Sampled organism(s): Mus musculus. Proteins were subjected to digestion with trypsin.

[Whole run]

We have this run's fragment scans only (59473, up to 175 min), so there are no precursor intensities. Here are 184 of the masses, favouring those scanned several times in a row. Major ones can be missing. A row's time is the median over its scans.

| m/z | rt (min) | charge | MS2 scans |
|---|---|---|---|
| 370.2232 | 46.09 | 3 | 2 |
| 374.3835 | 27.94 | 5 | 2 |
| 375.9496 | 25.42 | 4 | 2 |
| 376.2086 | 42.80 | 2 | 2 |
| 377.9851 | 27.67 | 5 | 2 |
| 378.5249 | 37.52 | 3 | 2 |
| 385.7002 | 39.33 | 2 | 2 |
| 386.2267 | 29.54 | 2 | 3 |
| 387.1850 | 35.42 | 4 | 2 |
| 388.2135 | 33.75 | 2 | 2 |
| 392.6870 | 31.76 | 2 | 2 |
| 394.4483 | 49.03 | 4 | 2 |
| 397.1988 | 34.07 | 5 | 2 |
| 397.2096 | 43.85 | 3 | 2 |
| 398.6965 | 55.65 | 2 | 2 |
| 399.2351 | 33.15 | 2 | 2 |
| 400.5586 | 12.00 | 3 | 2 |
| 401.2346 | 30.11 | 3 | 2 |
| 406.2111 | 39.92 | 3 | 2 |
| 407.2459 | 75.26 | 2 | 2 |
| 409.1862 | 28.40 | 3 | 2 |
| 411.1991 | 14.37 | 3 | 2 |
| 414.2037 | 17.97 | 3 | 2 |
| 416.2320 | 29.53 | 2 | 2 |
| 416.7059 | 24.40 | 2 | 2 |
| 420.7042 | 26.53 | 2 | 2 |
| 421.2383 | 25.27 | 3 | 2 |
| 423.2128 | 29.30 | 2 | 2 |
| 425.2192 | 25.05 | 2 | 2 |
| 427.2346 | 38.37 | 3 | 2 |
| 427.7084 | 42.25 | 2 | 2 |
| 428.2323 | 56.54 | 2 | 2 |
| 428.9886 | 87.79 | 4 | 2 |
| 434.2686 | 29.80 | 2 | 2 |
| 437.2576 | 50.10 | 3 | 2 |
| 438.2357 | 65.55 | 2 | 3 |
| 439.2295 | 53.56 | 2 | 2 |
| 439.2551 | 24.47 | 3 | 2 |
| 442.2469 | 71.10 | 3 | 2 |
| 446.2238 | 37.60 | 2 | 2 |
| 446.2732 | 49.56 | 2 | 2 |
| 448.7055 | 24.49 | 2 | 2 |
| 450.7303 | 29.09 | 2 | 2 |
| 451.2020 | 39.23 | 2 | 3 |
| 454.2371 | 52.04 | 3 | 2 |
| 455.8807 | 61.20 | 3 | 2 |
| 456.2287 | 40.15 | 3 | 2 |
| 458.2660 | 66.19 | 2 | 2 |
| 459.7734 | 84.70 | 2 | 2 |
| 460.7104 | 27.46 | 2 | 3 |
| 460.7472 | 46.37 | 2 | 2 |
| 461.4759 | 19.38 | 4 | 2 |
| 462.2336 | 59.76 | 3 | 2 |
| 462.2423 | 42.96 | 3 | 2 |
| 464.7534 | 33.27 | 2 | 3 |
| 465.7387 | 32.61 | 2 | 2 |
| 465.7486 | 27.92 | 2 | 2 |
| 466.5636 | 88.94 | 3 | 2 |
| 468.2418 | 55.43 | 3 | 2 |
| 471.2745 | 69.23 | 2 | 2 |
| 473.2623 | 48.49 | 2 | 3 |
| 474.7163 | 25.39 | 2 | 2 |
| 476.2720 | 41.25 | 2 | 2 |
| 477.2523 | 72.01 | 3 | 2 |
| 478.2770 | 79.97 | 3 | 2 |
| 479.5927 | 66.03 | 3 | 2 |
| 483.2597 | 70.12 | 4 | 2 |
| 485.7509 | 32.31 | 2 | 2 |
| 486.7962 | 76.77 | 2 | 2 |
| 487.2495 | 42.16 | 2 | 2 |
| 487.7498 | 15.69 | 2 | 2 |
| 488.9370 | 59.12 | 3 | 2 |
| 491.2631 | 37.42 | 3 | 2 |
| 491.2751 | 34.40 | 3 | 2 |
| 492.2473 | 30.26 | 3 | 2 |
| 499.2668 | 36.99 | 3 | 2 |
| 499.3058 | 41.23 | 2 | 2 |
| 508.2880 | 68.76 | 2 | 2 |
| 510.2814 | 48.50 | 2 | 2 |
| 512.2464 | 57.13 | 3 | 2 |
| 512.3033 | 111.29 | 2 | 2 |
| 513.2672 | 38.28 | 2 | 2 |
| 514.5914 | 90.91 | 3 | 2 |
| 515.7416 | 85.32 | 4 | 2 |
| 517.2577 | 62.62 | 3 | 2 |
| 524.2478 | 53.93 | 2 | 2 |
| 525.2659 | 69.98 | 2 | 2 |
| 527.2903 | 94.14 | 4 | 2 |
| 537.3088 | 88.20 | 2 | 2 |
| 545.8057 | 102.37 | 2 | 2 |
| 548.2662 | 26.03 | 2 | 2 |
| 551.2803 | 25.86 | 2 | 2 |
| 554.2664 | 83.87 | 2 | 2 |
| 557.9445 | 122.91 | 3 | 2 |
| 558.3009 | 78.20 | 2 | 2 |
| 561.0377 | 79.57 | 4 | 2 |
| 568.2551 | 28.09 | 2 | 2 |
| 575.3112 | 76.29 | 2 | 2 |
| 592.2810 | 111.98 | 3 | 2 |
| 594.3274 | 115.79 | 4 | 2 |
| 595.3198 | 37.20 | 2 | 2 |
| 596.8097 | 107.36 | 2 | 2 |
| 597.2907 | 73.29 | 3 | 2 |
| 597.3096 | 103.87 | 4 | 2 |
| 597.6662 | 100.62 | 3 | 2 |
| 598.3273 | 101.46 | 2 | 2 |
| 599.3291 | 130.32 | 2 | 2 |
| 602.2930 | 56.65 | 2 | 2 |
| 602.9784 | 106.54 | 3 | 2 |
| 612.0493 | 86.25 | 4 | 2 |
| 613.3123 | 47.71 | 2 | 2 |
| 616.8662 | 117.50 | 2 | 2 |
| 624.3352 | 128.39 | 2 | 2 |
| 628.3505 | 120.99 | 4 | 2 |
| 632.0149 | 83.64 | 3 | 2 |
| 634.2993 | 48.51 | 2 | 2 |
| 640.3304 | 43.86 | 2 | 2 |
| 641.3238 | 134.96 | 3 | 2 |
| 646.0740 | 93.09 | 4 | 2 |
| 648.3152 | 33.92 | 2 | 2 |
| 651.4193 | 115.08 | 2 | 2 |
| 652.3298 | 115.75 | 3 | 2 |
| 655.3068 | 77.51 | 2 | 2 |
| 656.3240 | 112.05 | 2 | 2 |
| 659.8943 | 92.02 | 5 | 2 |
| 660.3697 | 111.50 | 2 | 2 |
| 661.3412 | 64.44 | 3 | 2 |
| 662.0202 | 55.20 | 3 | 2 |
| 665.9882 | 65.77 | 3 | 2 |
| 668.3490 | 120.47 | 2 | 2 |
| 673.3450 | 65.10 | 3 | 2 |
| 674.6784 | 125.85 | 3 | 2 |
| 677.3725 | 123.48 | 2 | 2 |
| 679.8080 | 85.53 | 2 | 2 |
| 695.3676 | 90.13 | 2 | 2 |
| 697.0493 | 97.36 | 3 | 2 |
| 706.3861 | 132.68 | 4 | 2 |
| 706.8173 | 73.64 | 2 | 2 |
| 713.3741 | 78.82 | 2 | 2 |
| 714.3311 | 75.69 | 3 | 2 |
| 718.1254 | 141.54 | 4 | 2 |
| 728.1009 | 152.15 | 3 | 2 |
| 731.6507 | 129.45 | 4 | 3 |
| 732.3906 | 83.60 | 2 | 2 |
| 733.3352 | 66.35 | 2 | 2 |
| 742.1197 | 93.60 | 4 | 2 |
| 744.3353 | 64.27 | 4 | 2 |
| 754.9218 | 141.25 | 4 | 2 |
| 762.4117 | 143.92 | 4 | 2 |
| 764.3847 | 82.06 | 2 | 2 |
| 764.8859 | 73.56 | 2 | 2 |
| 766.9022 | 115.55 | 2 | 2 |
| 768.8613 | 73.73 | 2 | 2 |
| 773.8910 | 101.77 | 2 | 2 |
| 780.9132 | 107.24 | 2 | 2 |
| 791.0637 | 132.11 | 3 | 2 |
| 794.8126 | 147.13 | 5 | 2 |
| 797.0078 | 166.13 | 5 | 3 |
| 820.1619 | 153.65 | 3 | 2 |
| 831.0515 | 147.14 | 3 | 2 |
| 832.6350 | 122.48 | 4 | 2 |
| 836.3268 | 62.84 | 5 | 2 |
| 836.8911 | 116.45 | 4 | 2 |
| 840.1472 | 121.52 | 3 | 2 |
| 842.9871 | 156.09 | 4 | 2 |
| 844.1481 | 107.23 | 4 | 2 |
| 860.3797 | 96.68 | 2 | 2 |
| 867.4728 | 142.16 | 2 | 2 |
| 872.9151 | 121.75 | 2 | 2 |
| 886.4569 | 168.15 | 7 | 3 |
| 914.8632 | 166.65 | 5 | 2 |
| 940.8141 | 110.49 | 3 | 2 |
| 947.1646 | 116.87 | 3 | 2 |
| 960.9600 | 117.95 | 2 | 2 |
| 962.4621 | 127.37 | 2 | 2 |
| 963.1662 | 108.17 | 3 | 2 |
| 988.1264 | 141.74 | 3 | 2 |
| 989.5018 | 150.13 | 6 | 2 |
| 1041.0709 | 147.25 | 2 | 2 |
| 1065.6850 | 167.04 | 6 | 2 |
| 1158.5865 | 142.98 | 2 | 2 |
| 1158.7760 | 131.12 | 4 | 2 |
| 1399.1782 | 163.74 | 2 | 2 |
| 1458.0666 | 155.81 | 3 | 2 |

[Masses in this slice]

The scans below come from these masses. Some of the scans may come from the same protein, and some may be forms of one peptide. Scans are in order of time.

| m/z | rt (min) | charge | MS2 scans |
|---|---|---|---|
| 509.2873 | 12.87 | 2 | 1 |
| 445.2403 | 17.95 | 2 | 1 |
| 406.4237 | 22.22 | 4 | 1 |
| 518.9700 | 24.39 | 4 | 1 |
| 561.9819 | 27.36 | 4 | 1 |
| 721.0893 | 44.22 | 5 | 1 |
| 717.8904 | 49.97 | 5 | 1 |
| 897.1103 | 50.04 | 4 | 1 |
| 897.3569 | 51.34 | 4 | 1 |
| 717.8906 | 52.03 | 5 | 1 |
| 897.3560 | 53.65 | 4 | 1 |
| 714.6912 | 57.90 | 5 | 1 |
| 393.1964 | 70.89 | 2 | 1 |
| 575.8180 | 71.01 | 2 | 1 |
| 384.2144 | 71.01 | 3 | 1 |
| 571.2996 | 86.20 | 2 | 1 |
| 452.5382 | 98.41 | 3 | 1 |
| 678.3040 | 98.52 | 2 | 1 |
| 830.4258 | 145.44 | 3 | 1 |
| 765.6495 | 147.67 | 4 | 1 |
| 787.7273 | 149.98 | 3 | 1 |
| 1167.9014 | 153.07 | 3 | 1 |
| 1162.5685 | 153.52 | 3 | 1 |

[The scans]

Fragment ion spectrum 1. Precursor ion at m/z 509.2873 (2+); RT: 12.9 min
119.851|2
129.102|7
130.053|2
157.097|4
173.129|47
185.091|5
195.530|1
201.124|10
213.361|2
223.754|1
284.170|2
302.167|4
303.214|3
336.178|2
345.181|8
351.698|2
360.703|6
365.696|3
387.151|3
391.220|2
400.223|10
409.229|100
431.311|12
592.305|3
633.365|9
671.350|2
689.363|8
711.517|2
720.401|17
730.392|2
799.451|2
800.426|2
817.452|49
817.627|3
What each peak is: 303.214 (y2), 431.311 (y3), 633.365 (y5), 720.401 (y6), 360.703 (y6^2+), 817.452 (y7), 409.229 (y7^2+), 201.124 (b2), 129.102 (y1-H2O), 351.698 (y6-H2O^2+), 800.426 (y7-NH3), 400.223 (y7-H2O^2+), 173.129 (a2), 157.097 (internal PS-CO), 185.091 (internal PS), 387.151 (internal PSSD), 671.350 (internal PSSDKR)
Best candidate: SLPSSDKRK
Confidence: 0.99
Protein: Electrogenic sodium bicarbonate cotransporter 1 (Slc4a4, O88343)

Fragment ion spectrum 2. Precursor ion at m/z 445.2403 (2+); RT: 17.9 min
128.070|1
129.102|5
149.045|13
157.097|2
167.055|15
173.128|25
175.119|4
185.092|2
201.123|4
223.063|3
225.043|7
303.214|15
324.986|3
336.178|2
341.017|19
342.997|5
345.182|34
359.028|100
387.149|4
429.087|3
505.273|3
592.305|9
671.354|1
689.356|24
Against scan 1, the neutral mass is about 128.09 Da lighter. The peaks in common include scan 1's b2. Moved by the same mass: that scan's y2 to 175.119 (y1 here), y3 to 303.214 (y2 here), y5 to 505.273 (y4 here), y6 to 592.305 (y5 here), y7 to 689.356 (y6 here).
What each peak is: 175.119 (y1), 303.214 (y2), 505.273 (y4), 592.305 (y5), 689.356 (y6), 345.182 (y6^2+), 201.123 (b2), 336.178 (y6-H2O^2+), 173.128 (a2), 157.097 (internal PS-CO), 185.092 (internal PS), 387.149 (internal PSSD)
Best candidate: SLPSSDKR
Confidence: 0.99
Protein: Electrogenic sodium bicarbonate cotransporter 1 (Slc4a4, O88343)

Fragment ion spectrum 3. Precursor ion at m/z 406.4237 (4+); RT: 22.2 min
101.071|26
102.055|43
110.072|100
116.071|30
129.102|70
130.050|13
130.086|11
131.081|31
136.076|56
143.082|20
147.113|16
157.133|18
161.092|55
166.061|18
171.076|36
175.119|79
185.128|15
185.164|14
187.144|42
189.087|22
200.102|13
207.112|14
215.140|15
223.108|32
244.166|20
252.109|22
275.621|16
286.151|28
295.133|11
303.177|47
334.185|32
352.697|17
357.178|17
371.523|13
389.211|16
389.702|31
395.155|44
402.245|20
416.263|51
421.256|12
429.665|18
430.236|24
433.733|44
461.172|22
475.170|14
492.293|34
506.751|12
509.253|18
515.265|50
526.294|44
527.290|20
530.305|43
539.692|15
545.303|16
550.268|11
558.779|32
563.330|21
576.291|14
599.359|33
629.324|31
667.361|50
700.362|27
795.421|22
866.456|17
What each peak is: 175.119 (y1), 303.177 (y2), 416.263 (y3), 545.303 (y4), 252.109 (b3), 395.155 (b10^2+), 475.170 (b11^2+), 539.692 (b12^2+), 286.151 (y2-NH3), 527.290 (y4-H2O), 101.071 (imm Q), 102.055 (imm E), 110.072 (imm H)
Best candidate: GGHGGGGHGDC(cam)EELQR
Confidence: 0.90
Protein: Electrogenic sodium bicarbonate cotransporter 1 (Slc4a4, O88343)

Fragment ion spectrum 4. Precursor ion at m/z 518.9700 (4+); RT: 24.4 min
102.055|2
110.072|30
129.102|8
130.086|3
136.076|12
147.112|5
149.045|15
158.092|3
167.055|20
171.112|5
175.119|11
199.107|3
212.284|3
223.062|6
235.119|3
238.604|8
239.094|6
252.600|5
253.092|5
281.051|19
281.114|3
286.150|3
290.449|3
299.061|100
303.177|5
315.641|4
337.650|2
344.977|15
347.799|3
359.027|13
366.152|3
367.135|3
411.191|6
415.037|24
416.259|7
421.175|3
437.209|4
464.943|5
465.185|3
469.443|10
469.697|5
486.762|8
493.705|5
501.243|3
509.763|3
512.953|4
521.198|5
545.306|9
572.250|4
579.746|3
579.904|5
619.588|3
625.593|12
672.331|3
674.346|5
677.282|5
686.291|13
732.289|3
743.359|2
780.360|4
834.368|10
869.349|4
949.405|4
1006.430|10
Compared with scan 3, this peptide measures about 450.19 Da heavier. The peaks in common include scan 3's y1, y2, y3 and y4.
What each peak is: 175.119 (y1), 303.177 (y2), 416.259 (y3), 545.306 (y4), 674.346 (y5), 834.368 (y6), 949.405 (y7), 1006.430 (y8), 572.250 (y9^2+), 686.291 (y13^2+), 869.349 (y17^2+), 579.904 (y17^3+), 625.593 (y18^3+), 469.443 (y18^4+), 493.705 (y19^4+), 199.107 (b2), 158.092 (y1-NH3), 286.150 (y2-NH3), 677.282 (y13-H2O^2+), 171.112 (a2), 367.135 (internal HDGG), 102.055 (imm E), 110.072 (imm H), 469.697 (y18^4+ isotope)
Best candidate: TPHDGGHGGGGHGDC(cam)EELQR
Confidence: 0.99
Protein: Electrogenic sodium bicarbonate cotransporter 1 (Slc4a4, O88343)

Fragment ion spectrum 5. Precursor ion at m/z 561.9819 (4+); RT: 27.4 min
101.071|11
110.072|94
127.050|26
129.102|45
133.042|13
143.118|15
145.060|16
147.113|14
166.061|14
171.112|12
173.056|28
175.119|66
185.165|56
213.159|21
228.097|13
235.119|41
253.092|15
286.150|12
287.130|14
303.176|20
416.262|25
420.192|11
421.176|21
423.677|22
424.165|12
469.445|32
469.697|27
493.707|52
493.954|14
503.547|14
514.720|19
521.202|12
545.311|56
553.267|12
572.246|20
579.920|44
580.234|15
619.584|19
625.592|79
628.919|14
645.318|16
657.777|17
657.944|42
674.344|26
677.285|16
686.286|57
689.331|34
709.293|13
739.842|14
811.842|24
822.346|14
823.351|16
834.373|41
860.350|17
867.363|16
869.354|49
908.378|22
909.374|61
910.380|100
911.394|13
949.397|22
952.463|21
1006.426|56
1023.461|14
Against scan 4, this peptide measures about 172.05 Da heavier. Shared peaks include that scan's y6, y7, y8, y9^2+, y13^2+, y17^2+, y18^3+ and y19^4+.
What each peak is: 175.119 (y1), 303.176 (y2), 416.262 (y3), 545.311 (y4), 674.344 (y5), 834.373 (y6), 949.397 (y7), 1006.426 (y8), 572.246 (y9^2+), 657.777 (y12^2+), 686.286 (y13^2+), 503.547 (y14^3+), 811.842 (y16^2+), 869.354 (y17^2+), 625.592 (y18^3+), 657.944 (y19^3+), 493.707 (y19^4+), 173.056 (b2), 286.150 (y2-NH3), 677.285 (y13-H2O^2+), 860.350 (y17-H2O^2+), 145.060 (a2), 235.119 (internal PH), 253.092 (internal HD), 101.071 (imm Q), 110.072 (imm H), 133.042 (imm C(cam)), 493.954 (y19^4+ isotope)
Best candidate: GDTPHDGGHGGGGHGDC(cam)EELQR
Confidence: 0.99
Protein: Electrogenic sodium bicarbonate cotransporter 1 (Slc4a4, O88343)

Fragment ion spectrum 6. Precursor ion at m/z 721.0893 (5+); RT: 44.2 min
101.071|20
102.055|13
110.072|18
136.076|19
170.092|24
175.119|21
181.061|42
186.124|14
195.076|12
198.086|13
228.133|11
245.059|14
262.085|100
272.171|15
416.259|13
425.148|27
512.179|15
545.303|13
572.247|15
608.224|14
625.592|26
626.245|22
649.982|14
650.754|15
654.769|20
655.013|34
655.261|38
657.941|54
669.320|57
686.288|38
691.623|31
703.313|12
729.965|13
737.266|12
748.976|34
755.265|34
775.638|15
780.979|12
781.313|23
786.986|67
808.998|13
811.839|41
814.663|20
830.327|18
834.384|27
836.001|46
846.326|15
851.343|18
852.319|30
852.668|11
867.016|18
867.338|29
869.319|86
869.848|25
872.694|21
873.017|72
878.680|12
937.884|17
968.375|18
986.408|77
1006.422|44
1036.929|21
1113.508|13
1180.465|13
Relative to scan 5, this peptide measures about 1356.51 Da heavier. Recurring here: scan 5's y4, y6, y8, y9^2+, y13^2+, y16^2+, y18^3+ and y19^3+.
What each peak is: 175.119 (y1), 416.259 (y3), 545.303 (y4), 834.384 (y6), 1006.422 (y8), 572.247 (y9^2+), 686.288 (y13^2+), 811.839 (y16^2+), 937.884 (y18^2+), 625.592 (y18^3+), 986.408 (y19^2+), 657.941 (y19^3+), 1036.929 (y20^2+), 691.623 (y20^3+), 729.965 (y21^3+), 748.976 (y22^3+), 786.986 (y23^3+), 836.001 (y24^3+), 878.680 (y25^3+), 262.085 (b2), 425.148 (b3), 512.179 (b4), 755.265 (b7), 869.319 (b8), 968.375 (b9), 198.086 (b2-CH4SO), 245.059 (b2-NH3), 228.133 (internal VQ), 101.071 (imm Q), 102.055 (imm E), 110.072 (imm H), 136.076 (imm Y)
Best candidate: NM(ox)YSGGENVQM(ox)NGDTPHDGGHGGGGHGDC(cam)EELQR
Confidence: 0.99
Protein: Electrogenic sodium bicarbonate cotransporter 1 (Slc4a4, O88343)

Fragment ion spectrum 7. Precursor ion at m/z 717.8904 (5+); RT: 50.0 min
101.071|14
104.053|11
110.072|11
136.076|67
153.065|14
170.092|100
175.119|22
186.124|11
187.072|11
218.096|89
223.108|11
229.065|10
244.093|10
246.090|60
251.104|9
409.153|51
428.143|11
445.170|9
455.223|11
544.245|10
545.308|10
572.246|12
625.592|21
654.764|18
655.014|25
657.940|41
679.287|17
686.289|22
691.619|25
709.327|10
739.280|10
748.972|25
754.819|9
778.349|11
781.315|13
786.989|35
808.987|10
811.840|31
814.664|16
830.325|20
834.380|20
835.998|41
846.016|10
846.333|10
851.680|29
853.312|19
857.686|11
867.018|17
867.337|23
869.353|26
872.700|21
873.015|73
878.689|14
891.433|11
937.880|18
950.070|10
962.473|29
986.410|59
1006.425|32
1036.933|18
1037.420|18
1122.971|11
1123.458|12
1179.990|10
Relative to scan 6, the neutral mass is about 15.99 Da lighter. Shared peaks include that scan's y19^2+, y19^3+, y20^2+, y20^3+, y22^3+, y23^3+, y24^3+ and y25^3+. Moved by the same mass: that scan's b2 to 246.090, b3 to 409.153, b7 to 739.280, b8 to 853.312.
What each peak is: 175.119 (y1), 545.308 (y4), 834.380 (y6), 1006.425 (y8), 572.246 (y9^2+), 686.289 (y13^2+), 754.819 (y14^2+), 811.840 (y16^2+), 869.353 (y17^2+), 937.880 (y18^2+), 625.592 (y18^3+), 986.410 (y19^2+), 657.940 (y19^3+), 1036.933 (y20^2+), 691.619 (y20^3+), 1122.971 (y22^2+), 748.972 (y22^3+), 1179.990 (y23^2+), 786.989 (y23^3+), 835.998 (y24^3+), 878.689 (y25^3+), 246.090 (b2), 409.153 (b3), 739.280 (b7), 853.312 (b8), 229.065 (b2-NH3), 218.096 (a2), 187.072 (internal GE), 223.108 (internal YS-CO), 244.093 (internal EN), 251.104 (internal YS), 101.071 (imm Q), 104.053 (imm M), 110.072 (imm H), 136.076 (imm Y)
Best candidate: NMYSGGENVQM(ox)NGDTPHDGGHGGGGHGDC(cam)EELQR
Confidence: 0.99
Protein: Electrogenic sodium bicarbonate cotransporter 1 (Slc4a4, O88343)
Further peaks fit a co-eluting peptide: SGQTVALVGNSGC(cam)GK (2+, m/z 717.85): 679.287 (y7), 778.349 (y8), 891.433 (y9), 962.473 (y10)

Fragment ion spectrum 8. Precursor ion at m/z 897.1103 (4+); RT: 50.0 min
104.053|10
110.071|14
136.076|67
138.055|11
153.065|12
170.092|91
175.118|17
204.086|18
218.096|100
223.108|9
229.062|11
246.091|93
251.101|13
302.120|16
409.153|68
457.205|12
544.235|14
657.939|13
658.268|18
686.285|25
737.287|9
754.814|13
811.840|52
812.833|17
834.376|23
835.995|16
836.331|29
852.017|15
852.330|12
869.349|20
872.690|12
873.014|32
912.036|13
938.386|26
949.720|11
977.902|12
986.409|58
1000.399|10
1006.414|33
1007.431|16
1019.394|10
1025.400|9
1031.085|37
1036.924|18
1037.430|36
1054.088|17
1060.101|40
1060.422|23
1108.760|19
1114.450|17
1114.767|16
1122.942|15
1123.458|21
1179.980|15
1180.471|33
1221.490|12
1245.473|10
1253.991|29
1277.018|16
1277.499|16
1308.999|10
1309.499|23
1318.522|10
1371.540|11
The same neutral mass as scan 7, in a different charge state and at about the same time. Shared peaks include scan 7's y14^2+, y16^2+, y17^2+, y19^2+, y19^3+, y20^2+, y23^2+ and y24^3+.
What each peak is: 175.118 (y1), 834.376 (y6), 1006.414 (y8), 686.285 (y13^2+), 754.814 (y14^2+), 811.840 (y16^2+), 869.349 (y17^2+), 986.409 (y19^2+), 657.939 (y19^3+), 1036.924 (y20^2+), 1122.942 (y22^2+), 1179.980 (y23^2+), 835.995 (y24^3+), 949.720 (y27^3+), 246.091 (b2), 409.153 (b3), 977.902 (y19-NH3^2+), 1114.450 (y22-NH3^2+), 1308.999 (y25-NH3^2+), 229.062 (b2-NH3), 218.096 (a2), 223.108 (internal YS-CO), 251.101 (internal YS), 104.053 (imm M), 110.071 (imm H), 136.076 (imm Y), 658.268 (y19^3+ isotope), 836.331 (y24^3+ isotope), 1037.430 (y20^2+ isotope), 1309.499 (y25-NH3^2+ isotope)
Best candidate: NMYSGGENVQM(ox)NGDTPHDGGHGGGGHGDC(cam)EELQR
Confidence: 0.90
Protein: Electrogenic sodium bicarbonate cotransporter 1 (Slc4a4, O88343)

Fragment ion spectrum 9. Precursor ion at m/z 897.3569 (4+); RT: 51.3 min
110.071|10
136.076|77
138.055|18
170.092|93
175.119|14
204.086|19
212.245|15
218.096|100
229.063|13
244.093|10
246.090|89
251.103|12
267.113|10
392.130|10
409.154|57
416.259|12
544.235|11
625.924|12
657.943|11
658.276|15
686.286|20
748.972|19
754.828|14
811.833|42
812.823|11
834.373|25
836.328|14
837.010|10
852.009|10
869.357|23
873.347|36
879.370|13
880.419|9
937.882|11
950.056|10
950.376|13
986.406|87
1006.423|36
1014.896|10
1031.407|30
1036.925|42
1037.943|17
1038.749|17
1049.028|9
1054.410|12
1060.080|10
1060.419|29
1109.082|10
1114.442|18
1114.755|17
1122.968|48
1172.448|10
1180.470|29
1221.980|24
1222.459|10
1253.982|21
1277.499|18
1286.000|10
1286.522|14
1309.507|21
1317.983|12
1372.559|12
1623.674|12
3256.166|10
Against scan 7, the neutral mass is about 0.98 Da heavier. The peaks in common include that scan's y16^2+, y17^2+, y18^2+, y19^2+, y19^3+, y20^2+, y22^2+ and y22^3+. Shifted by that mass, divided by the ion's charge: that scan's y23^2+ to 1180.470, y24^3+ to 836.328.
What each peak is: 175.119 (y1), 416.259 (y3), 834.373 (y6), 1006.423 (y8), 686.286 (y13^2+), 754.828 (y14^2+), 811.833 (y16^2+), 869.357 (y17^2+), 937.882 (y18^2+), 986.406 (y19^2+), 657.943 (y19^3+), 1036.925 (y20^2+), 1122.968 (y22^2+), 748.972 (y22^3+), 1180.470 (y23^2+), 1253.982 (y24^2+), 836.328 (y24^3+), 950.056 (y27^3+), 1060.080 (y31^3+), 1114.442 (y32^3+), 246.090 (b2), 409.154 (b3), 1222.459 (b25^2+), 1221.980 (y24-CH4SO^2+), 1309.507 (y25-NH3^2+), 229.063 (b2-NH3), 392.130 (b3-NH3), 218.096 (a2), 244.093 (internal EN), 251.103 (internal YS), 110.071 (imm H), 136.076 (imm Y), 658.276 (y19^3+ isotope), 1060.419 (y31^3+ isotope)
Best candidate: NMYSGGENVQM(ox)N(deam)GDTPHDGGHGGGGHGDC(cam)EELQR
Confidence: 0.98
Protein: Electrogenic sodium bicarbonate cotransporter 1 (Slc4a4, O88343)

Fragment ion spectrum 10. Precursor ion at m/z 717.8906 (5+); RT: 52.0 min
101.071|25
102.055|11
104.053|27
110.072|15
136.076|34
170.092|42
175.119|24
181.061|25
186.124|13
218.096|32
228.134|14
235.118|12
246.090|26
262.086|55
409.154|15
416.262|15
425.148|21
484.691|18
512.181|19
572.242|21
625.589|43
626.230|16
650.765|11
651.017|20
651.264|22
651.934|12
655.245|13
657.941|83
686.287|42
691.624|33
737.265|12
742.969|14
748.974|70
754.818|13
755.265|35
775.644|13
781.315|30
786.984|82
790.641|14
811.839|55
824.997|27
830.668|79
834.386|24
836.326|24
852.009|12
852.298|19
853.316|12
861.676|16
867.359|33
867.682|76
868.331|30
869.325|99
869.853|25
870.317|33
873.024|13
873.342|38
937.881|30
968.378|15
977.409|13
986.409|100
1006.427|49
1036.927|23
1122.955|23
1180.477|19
The same precursor as scan 7, but 2 min later. A modification may sit on another residue here, which would move the fragments between the two sites. Shared peaks include scan 7's y18^3+, y19^2+, y19^3+, y20^2+, y20^3+, y22^2+, y22^3+ and y23^3+.
What each peak is: 175.119 (y1), 416.262 (y3), 1006.427 (y8), 572.242 (y9^2+), 686.287 (y13^2+), 754.818 (y14^2+), 811.839 (y16^2+), 937.881 (y18^2+), 625.589 (y18^3+), 986.409 (y19^2+), 657.941 (y19^3+), 1036.927 (y20^2+), 691.624 (y20^3+), 1122.955 (y22^2+), 748.974 (y22^3+), 786.984 (y23^3+), 830.668 (y24^3+), 262.086 (b2), 425.148 (b3), 512.181 (b4), 626.230 (b6), 755.265 (b7), 968.378 (b9), 977.409 (y19-H2O^2+), 218.096 (internal MN-CO), 228.134 (internal VQ), 235.118 (internal PH), 246.090 (internal MN), 101.071 (imm Q), 102.055 (imm E), 104.053 (imm M), 110.072 (imm H), 136.076 (imm Y)
Best candidate: NM(ox)YSGGENVQMNGDTPHDGGHGGGGHGDC(cam)EELQR
Confidence: 0.98
Protein: Electrogenic sodium bicarbonate cotransporter 1 (Slc4a4, O88343)

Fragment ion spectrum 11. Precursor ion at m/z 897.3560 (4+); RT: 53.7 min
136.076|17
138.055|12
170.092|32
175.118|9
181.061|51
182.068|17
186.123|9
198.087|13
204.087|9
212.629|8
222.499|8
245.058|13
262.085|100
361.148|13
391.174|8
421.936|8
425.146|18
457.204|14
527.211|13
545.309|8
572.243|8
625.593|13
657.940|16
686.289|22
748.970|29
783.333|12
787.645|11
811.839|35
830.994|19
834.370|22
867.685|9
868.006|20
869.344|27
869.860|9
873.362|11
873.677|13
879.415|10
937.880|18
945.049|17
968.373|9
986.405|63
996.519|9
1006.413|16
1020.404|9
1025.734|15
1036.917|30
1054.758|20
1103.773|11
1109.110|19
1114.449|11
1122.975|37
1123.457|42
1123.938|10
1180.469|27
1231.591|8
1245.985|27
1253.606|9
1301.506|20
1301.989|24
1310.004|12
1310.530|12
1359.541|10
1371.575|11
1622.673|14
The same precursor as scan 9, but 2 min later. A modification may sit on another residue here, which would move the fragments between the two sites. Shared peaks include that scan's y17^2+, y18^2+, y19^2+, y19^3+, y20^2+, y22^2+, y22^3+ and y23^2+.
What each peak is: 175.118 (y1), 545.309 (y4), 834.370 (y6), 1006.413 (y8), 572.243 (y9^2+), 1371.575 (y13), 686.289 (y13^2+), 783.333 (y15^2+), 1622.673 (y16), 811.839 (y16^2+), 869.344 (y17^2+), 937.880 (y18^2+), 625.593 (y18^3+), 986.405 (y19^2+), 657.940 (y19^3+), 1036.917 (y20^2+), 1122.975 (y22^2+), 748.970 (y22^3+), 1180.469 (y23^2+), 1245.985 (y24^2+), 830.994 (y24^3+), 1310.004 (y25^2+), 873.677 (y25^3+), 1359.541 (y26^2+), 1025.734 (y30^3+), 1054.758 (y31^3+), 1109.110 (y32^3+), 262.085 (b2), 425.146 (b3), 968.373 (b9), 1114.449 (y22-NH3^2+), 1301.506 (y25-NH3^2+), 198.087 (b2-CH4SO), 245.058 (b2-NH3), 361.148 (b3-CH4SO), 136.076 (imm Y)
Best candidate: NM(ox)YSGGENVQMN(deam)GDTPHDGGHGGGGHGDC(cam)EELQR
Confidence: 0.85
Protein: Electrogenic sodium bicarbonate cotransporter 1 (Slc4a4, O88343)

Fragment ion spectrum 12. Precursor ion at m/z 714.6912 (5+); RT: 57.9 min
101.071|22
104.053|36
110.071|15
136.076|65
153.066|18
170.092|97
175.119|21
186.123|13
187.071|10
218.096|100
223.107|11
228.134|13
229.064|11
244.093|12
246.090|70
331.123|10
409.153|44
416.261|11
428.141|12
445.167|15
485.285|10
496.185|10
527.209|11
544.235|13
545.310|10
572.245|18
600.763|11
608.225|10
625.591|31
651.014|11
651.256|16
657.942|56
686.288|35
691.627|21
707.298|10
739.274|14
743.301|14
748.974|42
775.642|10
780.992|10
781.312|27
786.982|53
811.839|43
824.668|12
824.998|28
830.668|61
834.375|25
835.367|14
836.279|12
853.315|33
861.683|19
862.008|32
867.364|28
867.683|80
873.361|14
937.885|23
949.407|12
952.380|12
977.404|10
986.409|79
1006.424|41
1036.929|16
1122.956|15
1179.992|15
Compared with scan 8, this peptide measures about 15.99 Da lighter. The peaks in common include that scan's y6, y8, y13^2+, y16^2+, y19^2+, y19^3+, y20^2+ and y22^2+. Moved by the same mass, divided by the ion's charge: that scan's y24^3+ to 830.668.
What each peak is: 175.119 (y1), 416.261 (y3), 545.310 (y4), 834.375 (y6), 949.407 (y7), 1006.424 (y8), 572.245 (y9^2+), 600.763 (y10^2+), 686.288 (y13^2+), 811.839 (y16^2+), 937.885 (y18^2+), 625.591 (y18^3+), 986.409 (y19^2+), 657.942 (y19^3+), 1036.929 (y20^2+), 691.627 (y20^3+), 1122.956 (y22^2+), 748.974 (y22^3+), 786.982 (y23^3+), 830.668 (y24^3+), 873.361 (y25^3+), 246.090 (b2), 409.153 (b3), 496.185 (b4), 739.274 (b7), 853.315 (b8), 952.380 (b9), 977.404 (y19-H2O^2+), 229.064 (b2-NH3), 836.279 (b8-NH3), 218.096 (a2), 187.071 (internal GE), 228.134 (internal VQ), 244.093 (internal EN), 331.123 (internal SGGE), 101.071 (imm Q), 104.053 (imm M), 110.071 (imm H), 136.076 (imm Y)
Best candidate: NMYSGGENVQMNGDTPHDGGHGGGGHGDC(cam)EELQR
Confidence: 0.99
Protein: Electrogenic sodium bicarbonate cotransporter 1 (Slc4a4, O88343)

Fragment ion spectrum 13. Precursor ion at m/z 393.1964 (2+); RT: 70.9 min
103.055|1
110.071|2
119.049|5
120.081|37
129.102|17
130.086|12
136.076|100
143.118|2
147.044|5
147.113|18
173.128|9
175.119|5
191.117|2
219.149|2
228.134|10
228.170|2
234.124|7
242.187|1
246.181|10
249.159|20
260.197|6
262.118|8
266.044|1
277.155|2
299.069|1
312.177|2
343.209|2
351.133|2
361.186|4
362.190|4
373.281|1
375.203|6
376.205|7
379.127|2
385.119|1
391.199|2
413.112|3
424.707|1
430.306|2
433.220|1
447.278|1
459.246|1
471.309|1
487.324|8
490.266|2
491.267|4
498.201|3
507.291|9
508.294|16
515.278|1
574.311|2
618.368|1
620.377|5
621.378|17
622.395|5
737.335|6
What each peak is: 147.113 (y1), 260.197 (y2), 373.281 (y3), 430.306 (y4), 487.324 (y5), 299.069 (b2), 413.112 (b4), 129.102 (y1-H2O), 130.086 (y1-NH3), 242.187 (y2-H2O), 385.119 (a4), 228.134 (internal GGL), 266.044 (internal C(triox)GG), 379.127 (internal C(triox)GGL), 120.081 (imm F)
Best candidate: FC(triox)GGLIK
Confidence: 0.90
Protein: Electrogenic sodium bicarbonate cotransporter 1 (Slc4a4, O88343)

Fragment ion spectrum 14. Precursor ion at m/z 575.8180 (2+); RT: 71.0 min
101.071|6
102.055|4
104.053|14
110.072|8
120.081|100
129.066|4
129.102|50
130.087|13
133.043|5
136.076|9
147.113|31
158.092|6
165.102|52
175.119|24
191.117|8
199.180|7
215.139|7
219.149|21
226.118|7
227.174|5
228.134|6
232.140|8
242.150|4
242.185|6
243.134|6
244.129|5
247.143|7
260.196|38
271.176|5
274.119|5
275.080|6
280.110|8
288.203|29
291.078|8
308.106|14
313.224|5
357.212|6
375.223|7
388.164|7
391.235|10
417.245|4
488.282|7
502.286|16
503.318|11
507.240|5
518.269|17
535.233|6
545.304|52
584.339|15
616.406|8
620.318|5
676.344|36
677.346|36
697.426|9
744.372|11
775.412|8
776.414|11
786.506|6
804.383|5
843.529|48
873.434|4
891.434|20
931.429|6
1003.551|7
What each peak is: 147.113 (y1), 260.196 (y2), 375.223 (y3), 503.318 (y4), 616.406 (y5), 786.506 (y7), 843.529 (y8), 1003.551 (y9), 502.286 (y9^2+), 308.106 (b2), 535.233 (b5), 776.414 (b7), 891.434 (b8), 129.102 (y1-H2O), 130.087 (y1-NH3), 242.185 (y2-H2O), 357.212 (y3-H2O), 873.434 (b8-H2O), 280.110 (a2), 507.240 (a5), 228.134 (internal GGL), 275.080 (internal C(cam)GG), 388.164 (internal C(cam)GGL), 120.081 (imm F), 133.043 (imm C(cam))
Best candidate: FC(cam)GGLIKDIK
Confidence: 0.99
Protein: Electrogenic sodium bicarbonate cotransporter 1 (Slc4a4, O88343)

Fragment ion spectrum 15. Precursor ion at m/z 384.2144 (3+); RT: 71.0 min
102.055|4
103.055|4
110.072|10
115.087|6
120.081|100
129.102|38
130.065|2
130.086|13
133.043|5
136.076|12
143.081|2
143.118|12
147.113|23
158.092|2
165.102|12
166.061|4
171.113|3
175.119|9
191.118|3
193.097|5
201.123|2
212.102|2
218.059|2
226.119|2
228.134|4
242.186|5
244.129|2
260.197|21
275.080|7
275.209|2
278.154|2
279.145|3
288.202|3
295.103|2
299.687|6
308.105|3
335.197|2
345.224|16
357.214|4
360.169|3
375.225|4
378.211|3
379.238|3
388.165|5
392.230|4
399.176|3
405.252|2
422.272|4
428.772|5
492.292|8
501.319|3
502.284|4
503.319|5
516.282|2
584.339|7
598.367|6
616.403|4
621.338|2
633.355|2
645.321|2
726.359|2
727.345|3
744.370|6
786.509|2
The same neutral mass as scan 14, in a different charge state and at about the same time. Shared peaks include that scan's b2, y1, y2, y3, y4, y5, y7 and y9^2+.
What each peak is: 147.113 (y1), 260.197 (y2), 375.225 (y3), 503.319 (y4), 616.403 (y5), 786.509 (y7), 422.272 (y8^2+), 502.284 (y9^2+), 308.105 (b2), 129.102 (y1-H2O), 130.086 (y1-NH3), 242.186 (y2-H2O), 357.214 (y3-H2O), 378.211 (parent-H2O^3+), 143.118 (internal GL-CO), 171.113 (internal GL), 218.059 (internal C(cam)G), 228.134 (internal GGL), 244.129 (internal KD), 275.080 (internal C(cam)GG), 388.165 (internal C(cam)GGL), 120.081 (imm F), 133.043 (imm C(cam))
Best candidate: FC(cam)GGLIKDIK
Confidence: 0.99
Protein: Electrogenic sodium bicarbonate cotransporter 1 (Slc4a4, O88343)

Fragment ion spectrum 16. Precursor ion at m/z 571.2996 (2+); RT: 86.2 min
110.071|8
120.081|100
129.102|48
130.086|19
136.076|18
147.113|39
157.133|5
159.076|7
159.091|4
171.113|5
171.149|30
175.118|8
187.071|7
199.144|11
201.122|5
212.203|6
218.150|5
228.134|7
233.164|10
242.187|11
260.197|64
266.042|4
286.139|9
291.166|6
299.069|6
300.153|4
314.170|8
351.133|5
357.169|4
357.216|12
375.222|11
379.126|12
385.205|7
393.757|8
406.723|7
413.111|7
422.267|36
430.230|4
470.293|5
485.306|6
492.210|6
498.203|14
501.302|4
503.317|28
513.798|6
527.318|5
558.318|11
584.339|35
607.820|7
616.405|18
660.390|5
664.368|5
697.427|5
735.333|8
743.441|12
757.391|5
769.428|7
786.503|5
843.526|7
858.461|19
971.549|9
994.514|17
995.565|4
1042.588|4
Compared with scan 15, this peptide measures about 9.04 Da lighter. Shared peaks include scan 15's y1, y2, y3, y4, y5, y7 and y8^2+. Shifted by that mass: that scan's b2 to 299.069.
What each peak is: 147.113 (y1), 260.197 (y2), 375.222 (y3), 503.317 (y4), 616.405 (y5), 786.503 (y7), 393.757 (y7^2+), 843.526 (y8), 422.267 (y8^2+), 994.514 (y9), 299.069 (b2), 413.111 (b4), 129.102 (y1-H2O), 130.086 (y1-NH3), 242.187 (y2-H2O), 357.216 (y3-H2O), 485.306 (y4-H2O), 171.113 (internal GL), 228.134 (internal GGL), 266.042 (internal C(triox)GG), 379.126 (internal C(triox)GGL), 470.293 (internal LIKD), 120.081 (imm F)
Best candidate: FC(triox)GGLIKDIK
Confidence: 0.90
Protein: Electrogenic sodium bicarbonate cotransporter 1 (Slc4a4, O88343)

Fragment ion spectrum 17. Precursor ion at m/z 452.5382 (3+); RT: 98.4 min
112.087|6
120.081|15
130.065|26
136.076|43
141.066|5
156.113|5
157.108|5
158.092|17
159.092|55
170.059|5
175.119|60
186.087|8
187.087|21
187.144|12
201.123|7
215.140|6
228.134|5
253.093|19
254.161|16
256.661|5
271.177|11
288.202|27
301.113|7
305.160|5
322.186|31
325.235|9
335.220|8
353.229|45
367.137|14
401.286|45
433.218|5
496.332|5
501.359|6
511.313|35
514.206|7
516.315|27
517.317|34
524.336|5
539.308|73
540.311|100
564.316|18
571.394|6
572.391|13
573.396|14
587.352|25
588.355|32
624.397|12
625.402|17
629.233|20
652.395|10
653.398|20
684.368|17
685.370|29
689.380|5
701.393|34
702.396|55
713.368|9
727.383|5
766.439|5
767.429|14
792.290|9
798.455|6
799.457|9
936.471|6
What each peak is: 175.119 (y1), 322.186 (y2), 564.316 (y4), 727.383 (y5), 253.093 (b2), 367.137 (b3), 514.206 (b4), 629.233 (b5), 792.290 (b6), 157.108 (y1-H2O), 158.092 (y1-NH3), 305.160 (y2-NH3), 433.218 (y3-H2O), 112.087 (imm R-NH3), 120.081 (imm F), 136.076 (imm Y)
Best candidate: DHNFDYLEFR
Confidence: 0.99
Protein: Electrogenic sodium bicarbonate cotransporter 1 (Slc4a4, O88343)
Further peaks fit a co-eluting peptide: RPVWINADILR (3+, m/z 451.60): 254.161 (b2), 288.202 (y2), 353.229 (b3), 401.286 (y3), 516.315 (y4), 539.308 (b4), 587.352 (y5), 652.395 (b5), 701.393 (y6), 766.439 (b6)

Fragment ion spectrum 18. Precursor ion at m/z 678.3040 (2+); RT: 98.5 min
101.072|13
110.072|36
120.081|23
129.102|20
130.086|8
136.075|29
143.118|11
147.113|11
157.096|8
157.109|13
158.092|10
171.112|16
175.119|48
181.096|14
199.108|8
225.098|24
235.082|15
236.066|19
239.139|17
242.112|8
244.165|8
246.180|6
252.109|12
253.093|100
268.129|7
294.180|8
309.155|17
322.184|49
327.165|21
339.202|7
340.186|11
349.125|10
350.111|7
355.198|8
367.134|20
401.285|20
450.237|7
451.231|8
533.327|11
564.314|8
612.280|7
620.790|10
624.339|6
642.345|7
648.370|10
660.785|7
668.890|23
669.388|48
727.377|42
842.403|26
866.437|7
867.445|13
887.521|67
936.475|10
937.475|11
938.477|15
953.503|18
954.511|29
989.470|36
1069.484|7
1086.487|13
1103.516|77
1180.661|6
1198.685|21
The same neutral mass as scan 17, in a different charge state and at about the same time. Shared peaks include scan 17's b2, b3, y1, y2, y4 and y5.
What each peak is: 175.119 (y1), 322.184 (y2), 451.231 (y3), 564.314 (y4), 727.377 (y5), 842.403 (y6), 989.470 (y7), 1103.516 (y8), 620.790 (y9^2+), 253.093 (b2), 367.134 (b3), 157.109 (y1-H2O), 158.092 (y1-NH3), 1086.487 (y8-NH3), 612.280 (y9-NH3^2+), 235.082 (b2-H2O), 349.125 (b3-H2O), 350.111 (b3-NH3), 225.098 (a2), 252.109 (internal HN), 110.072 (imm H), 120.081 (imm F), 136.075 (imm Y)
Best candidate: DHNFDYLEFR
Confidence: 0.99
Protein: Electrogenic sodium bicarbonate cotransporter 1 (Slc4a4, O88343)

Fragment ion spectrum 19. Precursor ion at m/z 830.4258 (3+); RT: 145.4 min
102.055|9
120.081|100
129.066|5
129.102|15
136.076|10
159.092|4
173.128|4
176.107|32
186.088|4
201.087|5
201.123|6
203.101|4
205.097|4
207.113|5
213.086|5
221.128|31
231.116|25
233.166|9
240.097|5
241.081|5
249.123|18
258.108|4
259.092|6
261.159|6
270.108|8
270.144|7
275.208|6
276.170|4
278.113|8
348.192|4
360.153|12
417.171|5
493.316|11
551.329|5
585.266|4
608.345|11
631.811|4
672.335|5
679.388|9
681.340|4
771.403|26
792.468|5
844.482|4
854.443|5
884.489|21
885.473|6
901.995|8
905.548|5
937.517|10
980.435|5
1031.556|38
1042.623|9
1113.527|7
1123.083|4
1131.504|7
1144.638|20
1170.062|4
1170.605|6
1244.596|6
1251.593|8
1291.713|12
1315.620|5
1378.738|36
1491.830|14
What each peak is: 275.208 (y2), 493.316 (y4), 608.345 (y5), 771.403 (y6), 884.489 (y7), 1031.556 (y8), 1144.638 (y9), 1291.713 (y10), 1378.738 (y11), 1491.830 (y12), 249.123 (b2), 129.102 (y1-H2O), 231.116 (b2-H2O), 360.153 (b3-H2O), 980.435 (b9-H2O), 221.128 (a2), 173.128 (internal SL-CO), 201.123 (internal SL), 205.097 (internal GF), 233.166 (internal FI-CO), 241.081 (internal EE-H2O), 259.092 (internal EE), 261.159 (internal FI), 276.170 (internal FK), 348.192 (internal ISF), 102.055 (imm E), 120.081 (imm F), 136.076 (imm Y)
Best candidate: FTEEGFSSLISFIFIYDAFKK
Confidence: 0.99
Protein: Electrogenic sodium bicarbonate cotransporter 1 (Slc4a4, O88343)

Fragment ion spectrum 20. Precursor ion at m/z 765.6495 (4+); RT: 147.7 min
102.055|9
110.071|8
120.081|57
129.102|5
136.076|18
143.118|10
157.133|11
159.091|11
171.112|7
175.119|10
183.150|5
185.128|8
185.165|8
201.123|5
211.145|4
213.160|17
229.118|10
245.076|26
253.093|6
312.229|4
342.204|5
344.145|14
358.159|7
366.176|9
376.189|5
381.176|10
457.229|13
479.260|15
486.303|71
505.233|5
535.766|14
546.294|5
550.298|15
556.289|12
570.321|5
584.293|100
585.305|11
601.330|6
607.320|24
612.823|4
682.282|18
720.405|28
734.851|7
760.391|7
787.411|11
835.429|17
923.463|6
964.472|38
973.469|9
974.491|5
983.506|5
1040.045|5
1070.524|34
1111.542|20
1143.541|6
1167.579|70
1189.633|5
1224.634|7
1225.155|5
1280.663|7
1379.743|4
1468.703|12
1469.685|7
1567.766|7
What each peak is: 175.119 (y1), 486.303 (y4), 601.330 (y5), 787.411 (y6), 973.469 (y8), 1070.524 (y9), 535.766 (y9^2+), 1167.579 (y10), 584.293 (y10^2+), 1280.663 (y11), 1379.743 (y12), 253.093 (b2), 366.176 (b3), 479.260 (b4), 550.298 (b5), 607.320 (b6), 720.405 (b7), 835.429 (b8), 964.472 (b9), 1111.542 (b10), 1224.634 (b11), 1468.703 (b13), 734.851 (b13^2+), 1567.766 (b14), 1040.045 (y18-NH3^2+), 143.118 (internal GI-CO), 157.133 (internal IA-CO), 171.112 (internal GI), 183.150 (internal LP-CO), 185.128 (internal IA), 185.165 (internal VI-CO), 201.123 (internal DL-CO), 211.145 (internal LP), 213.160 (internal VI), 229.118 (internal DL), 245.076 (internal DE), 312.229 (internal VIV), 342.204 (internal DLI), 344.145 (internal DEV), 358.159 (internal IDE), 376.189 (internal FLD), 381.176 (internal PPGE), 457.229 (internal LDEV), 505.233 (internal IDEF), 682.282 (internal PPGEWD), 102.055 (imm E), 110.071 (imm H), 120.081 (imm F), 159.091 (imm W)
Best candidate: HDLIAGIDEFLDEVIVLPPGEWDPTIR
Confidence: 0.99
Protein: Electrogenic sodium bicarbonate cotransporter 1 (Slc4a4, O88343)

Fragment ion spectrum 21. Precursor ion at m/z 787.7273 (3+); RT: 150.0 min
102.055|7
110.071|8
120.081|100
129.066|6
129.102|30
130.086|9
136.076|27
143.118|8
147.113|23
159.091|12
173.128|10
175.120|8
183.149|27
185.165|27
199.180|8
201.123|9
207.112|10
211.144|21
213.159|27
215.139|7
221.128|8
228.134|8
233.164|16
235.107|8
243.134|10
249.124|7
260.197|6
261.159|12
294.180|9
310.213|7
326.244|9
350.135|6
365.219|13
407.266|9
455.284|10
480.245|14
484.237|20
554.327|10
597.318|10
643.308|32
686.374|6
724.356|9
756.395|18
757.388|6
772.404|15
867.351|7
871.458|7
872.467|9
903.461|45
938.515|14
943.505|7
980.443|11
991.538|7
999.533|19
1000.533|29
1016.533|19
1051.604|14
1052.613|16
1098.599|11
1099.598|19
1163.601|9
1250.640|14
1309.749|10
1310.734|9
Against scan 19, this peptide measures about 128.10 Da lighter. Shared peaks include that scan's b2. Shifted by that mass: scan 19's y2 to 147.113 (y1 here), y4 to 365.219 (y3 here), y5 to 480.245 (y4 here), y6 to 643.308 (y5 here), y7 to 756.395 (y6 here).
What each peak is: 147.113 (y1), 294.180 (y2), 365.219 (y3), 480.245 (y4), 643.308 (y5), 756.395 (y6), 903.461 (y7), 1016.533 (y8), 1163.601 (y9), 1250.640 (y10), 249.124 (b2), 129.102 (y1-H2O), 130.086 (y1-NH3), 999.533 (y8-NH3), 867.351 (b8-H2O), 980.443 (b9-H2O), 221.128 (a2), 173.128 (internal SL-CO), 201.123 (internal SL), 207.112 (internal FS-CO), 233.164 (internal FI-CO), 235.107 (internal FS), 261.159 (internal FI), 350.135 (internal YDA), 102.055 (imm E), 120.081 (imm F), 136.076 (imm Y)
Best candidate: FTEEGFSSLISFIFIYDAFK
Confidence: 0.99
Protein: Electrogenic sodium bicarbonate cotransporter 1 (Slc4a4, O88343)
Further peaks fit a co-eluting peptide: VILEPLTGDLPIVGAVSMFFIK (3+, m/z 787.12): 213.159 (b2), 260.197 (y2), 326.244 (b3), 407.266 (y3), 455.284 (b4), 772.404 (y6), 938.515 (b9), 1051.604 (b10), 1098.599 (y10)

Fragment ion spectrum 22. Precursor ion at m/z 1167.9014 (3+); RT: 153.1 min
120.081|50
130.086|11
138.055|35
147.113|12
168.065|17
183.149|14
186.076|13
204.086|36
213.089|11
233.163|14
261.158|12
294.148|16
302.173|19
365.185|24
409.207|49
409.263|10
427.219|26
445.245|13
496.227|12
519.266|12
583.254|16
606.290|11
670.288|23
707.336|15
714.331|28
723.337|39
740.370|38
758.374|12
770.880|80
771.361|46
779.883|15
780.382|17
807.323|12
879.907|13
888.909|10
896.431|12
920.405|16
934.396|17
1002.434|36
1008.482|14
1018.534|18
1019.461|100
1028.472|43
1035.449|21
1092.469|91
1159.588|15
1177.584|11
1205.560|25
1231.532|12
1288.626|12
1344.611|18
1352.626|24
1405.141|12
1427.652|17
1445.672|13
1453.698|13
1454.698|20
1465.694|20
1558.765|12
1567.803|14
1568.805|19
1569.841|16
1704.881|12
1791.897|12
What each peak is: 147.113 (y1), 294.148 (y2), 365.185 (y3), 496.227 (y4), 583.254 (y5), 670.288 (y6), 934.396 (y8), 1035.449 (y9), 1092.469 (y10), 1205.560 (y11), 1352.626 (y12), 1465.694 (y13), 920.405 (b8), 1019.461 (b9), 1231.532 (b11), 1344.611 (b12), 1445.672 (b13), 1558.765 (b14), 130.086 (y1-NH3), 606.290 (y6-CH4SO), 707.336 (y7-CH4SO), 1028.472 (y10-CH4SO), 1288.626 (y12-CH4SO), 1002.434 (b9-NH3), 1427.652 (b13-H2O), 213.089 (internal PD), 233.163 (internal FI-CO), 261.158 (internal FI), 427.219 (internal PDIT), 120.081 (imm F)
Best candidate: LVGNNC(cam)DFVPDITLMSFILFLGTYTSSMAM(ox)K
Confidence: 0.99
Protein: Electrogenic sodium bicarbonate cotransporter 1 (Slc4a4, O88343)

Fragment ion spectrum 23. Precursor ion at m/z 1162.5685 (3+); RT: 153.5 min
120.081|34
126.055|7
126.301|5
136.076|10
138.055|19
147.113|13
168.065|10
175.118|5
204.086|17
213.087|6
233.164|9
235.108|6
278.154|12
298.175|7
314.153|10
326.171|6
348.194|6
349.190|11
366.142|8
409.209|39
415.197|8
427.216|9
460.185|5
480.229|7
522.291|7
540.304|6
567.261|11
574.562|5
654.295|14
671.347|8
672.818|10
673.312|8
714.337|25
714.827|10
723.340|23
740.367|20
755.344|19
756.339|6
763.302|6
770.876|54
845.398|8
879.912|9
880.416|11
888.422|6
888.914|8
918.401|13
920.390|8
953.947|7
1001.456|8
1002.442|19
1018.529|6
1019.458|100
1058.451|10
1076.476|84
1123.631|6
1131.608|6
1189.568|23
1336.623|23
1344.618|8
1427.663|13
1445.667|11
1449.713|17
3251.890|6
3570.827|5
Against scan 22, the neutral mass is about 16.00 Da lighter. Recurring here: scan 22's b8, b9, b12, b13 and y1. Shifted by that mass: scan 22's y2 to 278.154, y3 to 349.190, y4 to 480.229, y5 to 567.261, y6 to 654.295.
What each peak is: 147.113 (y1), 278.154 (y2), 349.190 (y3), 480.229 (y4), 567.261 (y5), 654.295 (y6), 755.344 (y7), 918.401 (y8), 1076.476 (y10), 1189.568 (y11), 1336.623 (y12), 1449.713 (y13), 920.390 (b8), 1019.458 (b9), 1344.618 (b12), 1445.667 (b13), 1058.451 (y10-H2O), 1001.456 (b9-H2O), 1002.442 (b9-NH3), 1427.663 (b13-H2O), 213.087 (internal PD), 235.108 (internal SF), 326.171 (internal PDI), 348.194 (internal SFI), 427.216 (internal PDIT), 540.304 (internal PDITL), 671.347 (internal PDITLM), 120.081 (imm F), 136.076 (imm Y)
Best candidate: LVGNNC(cam)DFVPDITLMSFILFLGTYTSSMAMK
Confidence: 0.99
Protein: Electrogenic sodium bicarbonate cotransporter 1 (Slc4a4, O88343)

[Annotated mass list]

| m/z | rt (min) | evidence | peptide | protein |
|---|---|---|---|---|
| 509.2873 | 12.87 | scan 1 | SLPSSDKRK | Slc4a4 |
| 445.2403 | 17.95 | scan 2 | SLPSSDKR | Slc4a4 |
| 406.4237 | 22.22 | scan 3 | GGHGGGGHGDC(cam)EELQR | Slc4a4 |
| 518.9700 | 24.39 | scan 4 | TPHDGGHGGGGHGDC(cam)EELQR | Slc4a4 |
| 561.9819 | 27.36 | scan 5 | GDTPHDGGHGGGGHGDC(cam)EELQR | Slc4a4 |
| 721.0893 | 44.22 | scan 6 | NM(ox)YSGGENVQM(ox)NGDTPHDGGHGGGGHGDC(cam)EELQR | Slc4a4 |
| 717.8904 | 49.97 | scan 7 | NMYSGGENVQM(ox)NGDTPHDGGHGGGGHGDC(cam)EELQR | Slc4a4 |
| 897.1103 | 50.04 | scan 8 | NMYSGGENVQM(ox)NGDTPHDGGHGGGGHGDC(cam)EELQR | Slc4a4 |
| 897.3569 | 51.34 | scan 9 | NMYSGGENVQM(ox)N(deam)GDTPHDGGHGGGGHGDC(cam)EELQR | Slc4a4 |
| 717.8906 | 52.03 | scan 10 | NM(ox)YSGGENVQMNGDTPHDGGHGGGGHGDC(cam)EELQR | Slc4a4 |
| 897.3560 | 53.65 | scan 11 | NM(ox)YSGGENVQMN(deam)GDTPHDGGHGGGGHGDC(cam)EELQR | Slc4a4 |
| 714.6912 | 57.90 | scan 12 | NMYSGGENVQMNGDTPHDGGHGGGGHGDC(cam)EELQR | Slc4a4 |
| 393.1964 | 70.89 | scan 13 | FC(triox)GGLIK | Slc4a4 |
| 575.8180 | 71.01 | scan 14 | FC(cam)GGLIKDIK | Slc4a4 |
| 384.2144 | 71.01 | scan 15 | FC(cam)GGLIKDIK | Slc4a4 |
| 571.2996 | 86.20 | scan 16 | FC(triox)GGLIKDIK | Slc4a4 |
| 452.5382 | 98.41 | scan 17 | DHNFDYLEFR | Slc4a4 |
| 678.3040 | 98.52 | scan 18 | DHNFDYLEFR | Slc4a4 |
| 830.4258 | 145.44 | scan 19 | FTEEGFSSLISFIFIYDAFKK | Slc4a4 |
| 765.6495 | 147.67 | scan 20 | HDLIAGIDEFLDEVIVLPPGEWDPTIR | Slc4a4 |
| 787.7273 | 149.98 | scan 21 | FTEEGFSSLISFIFIYDAFK | Slc4a4 |
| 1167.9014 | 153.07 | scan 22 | LVGNNC(cam)DFVPDITLMSFILFLGTYTSSMAM(ox)K | Slc4a4 |
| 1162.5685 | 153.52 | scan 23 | LVGNNC(cam)DFVPDITLMSFILFLGTYTSSMAMK | Slc4a4 |

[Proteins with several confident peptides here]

- Scans 1, 2, 3, 4, 5, 6, 7, 8, 9, 10, 11, 12, 13, 14, 15, 16, 17, 18, 19, 20, 21, 22 and 23: 13 peptides of Electrogenic sodium bicarbonate cotransporter 1 (Slc4a4, O88343). These scans cover residues 364-390, 396-438, 442-451, 545-554, 583-603 and 681-711 of its 1079 residues.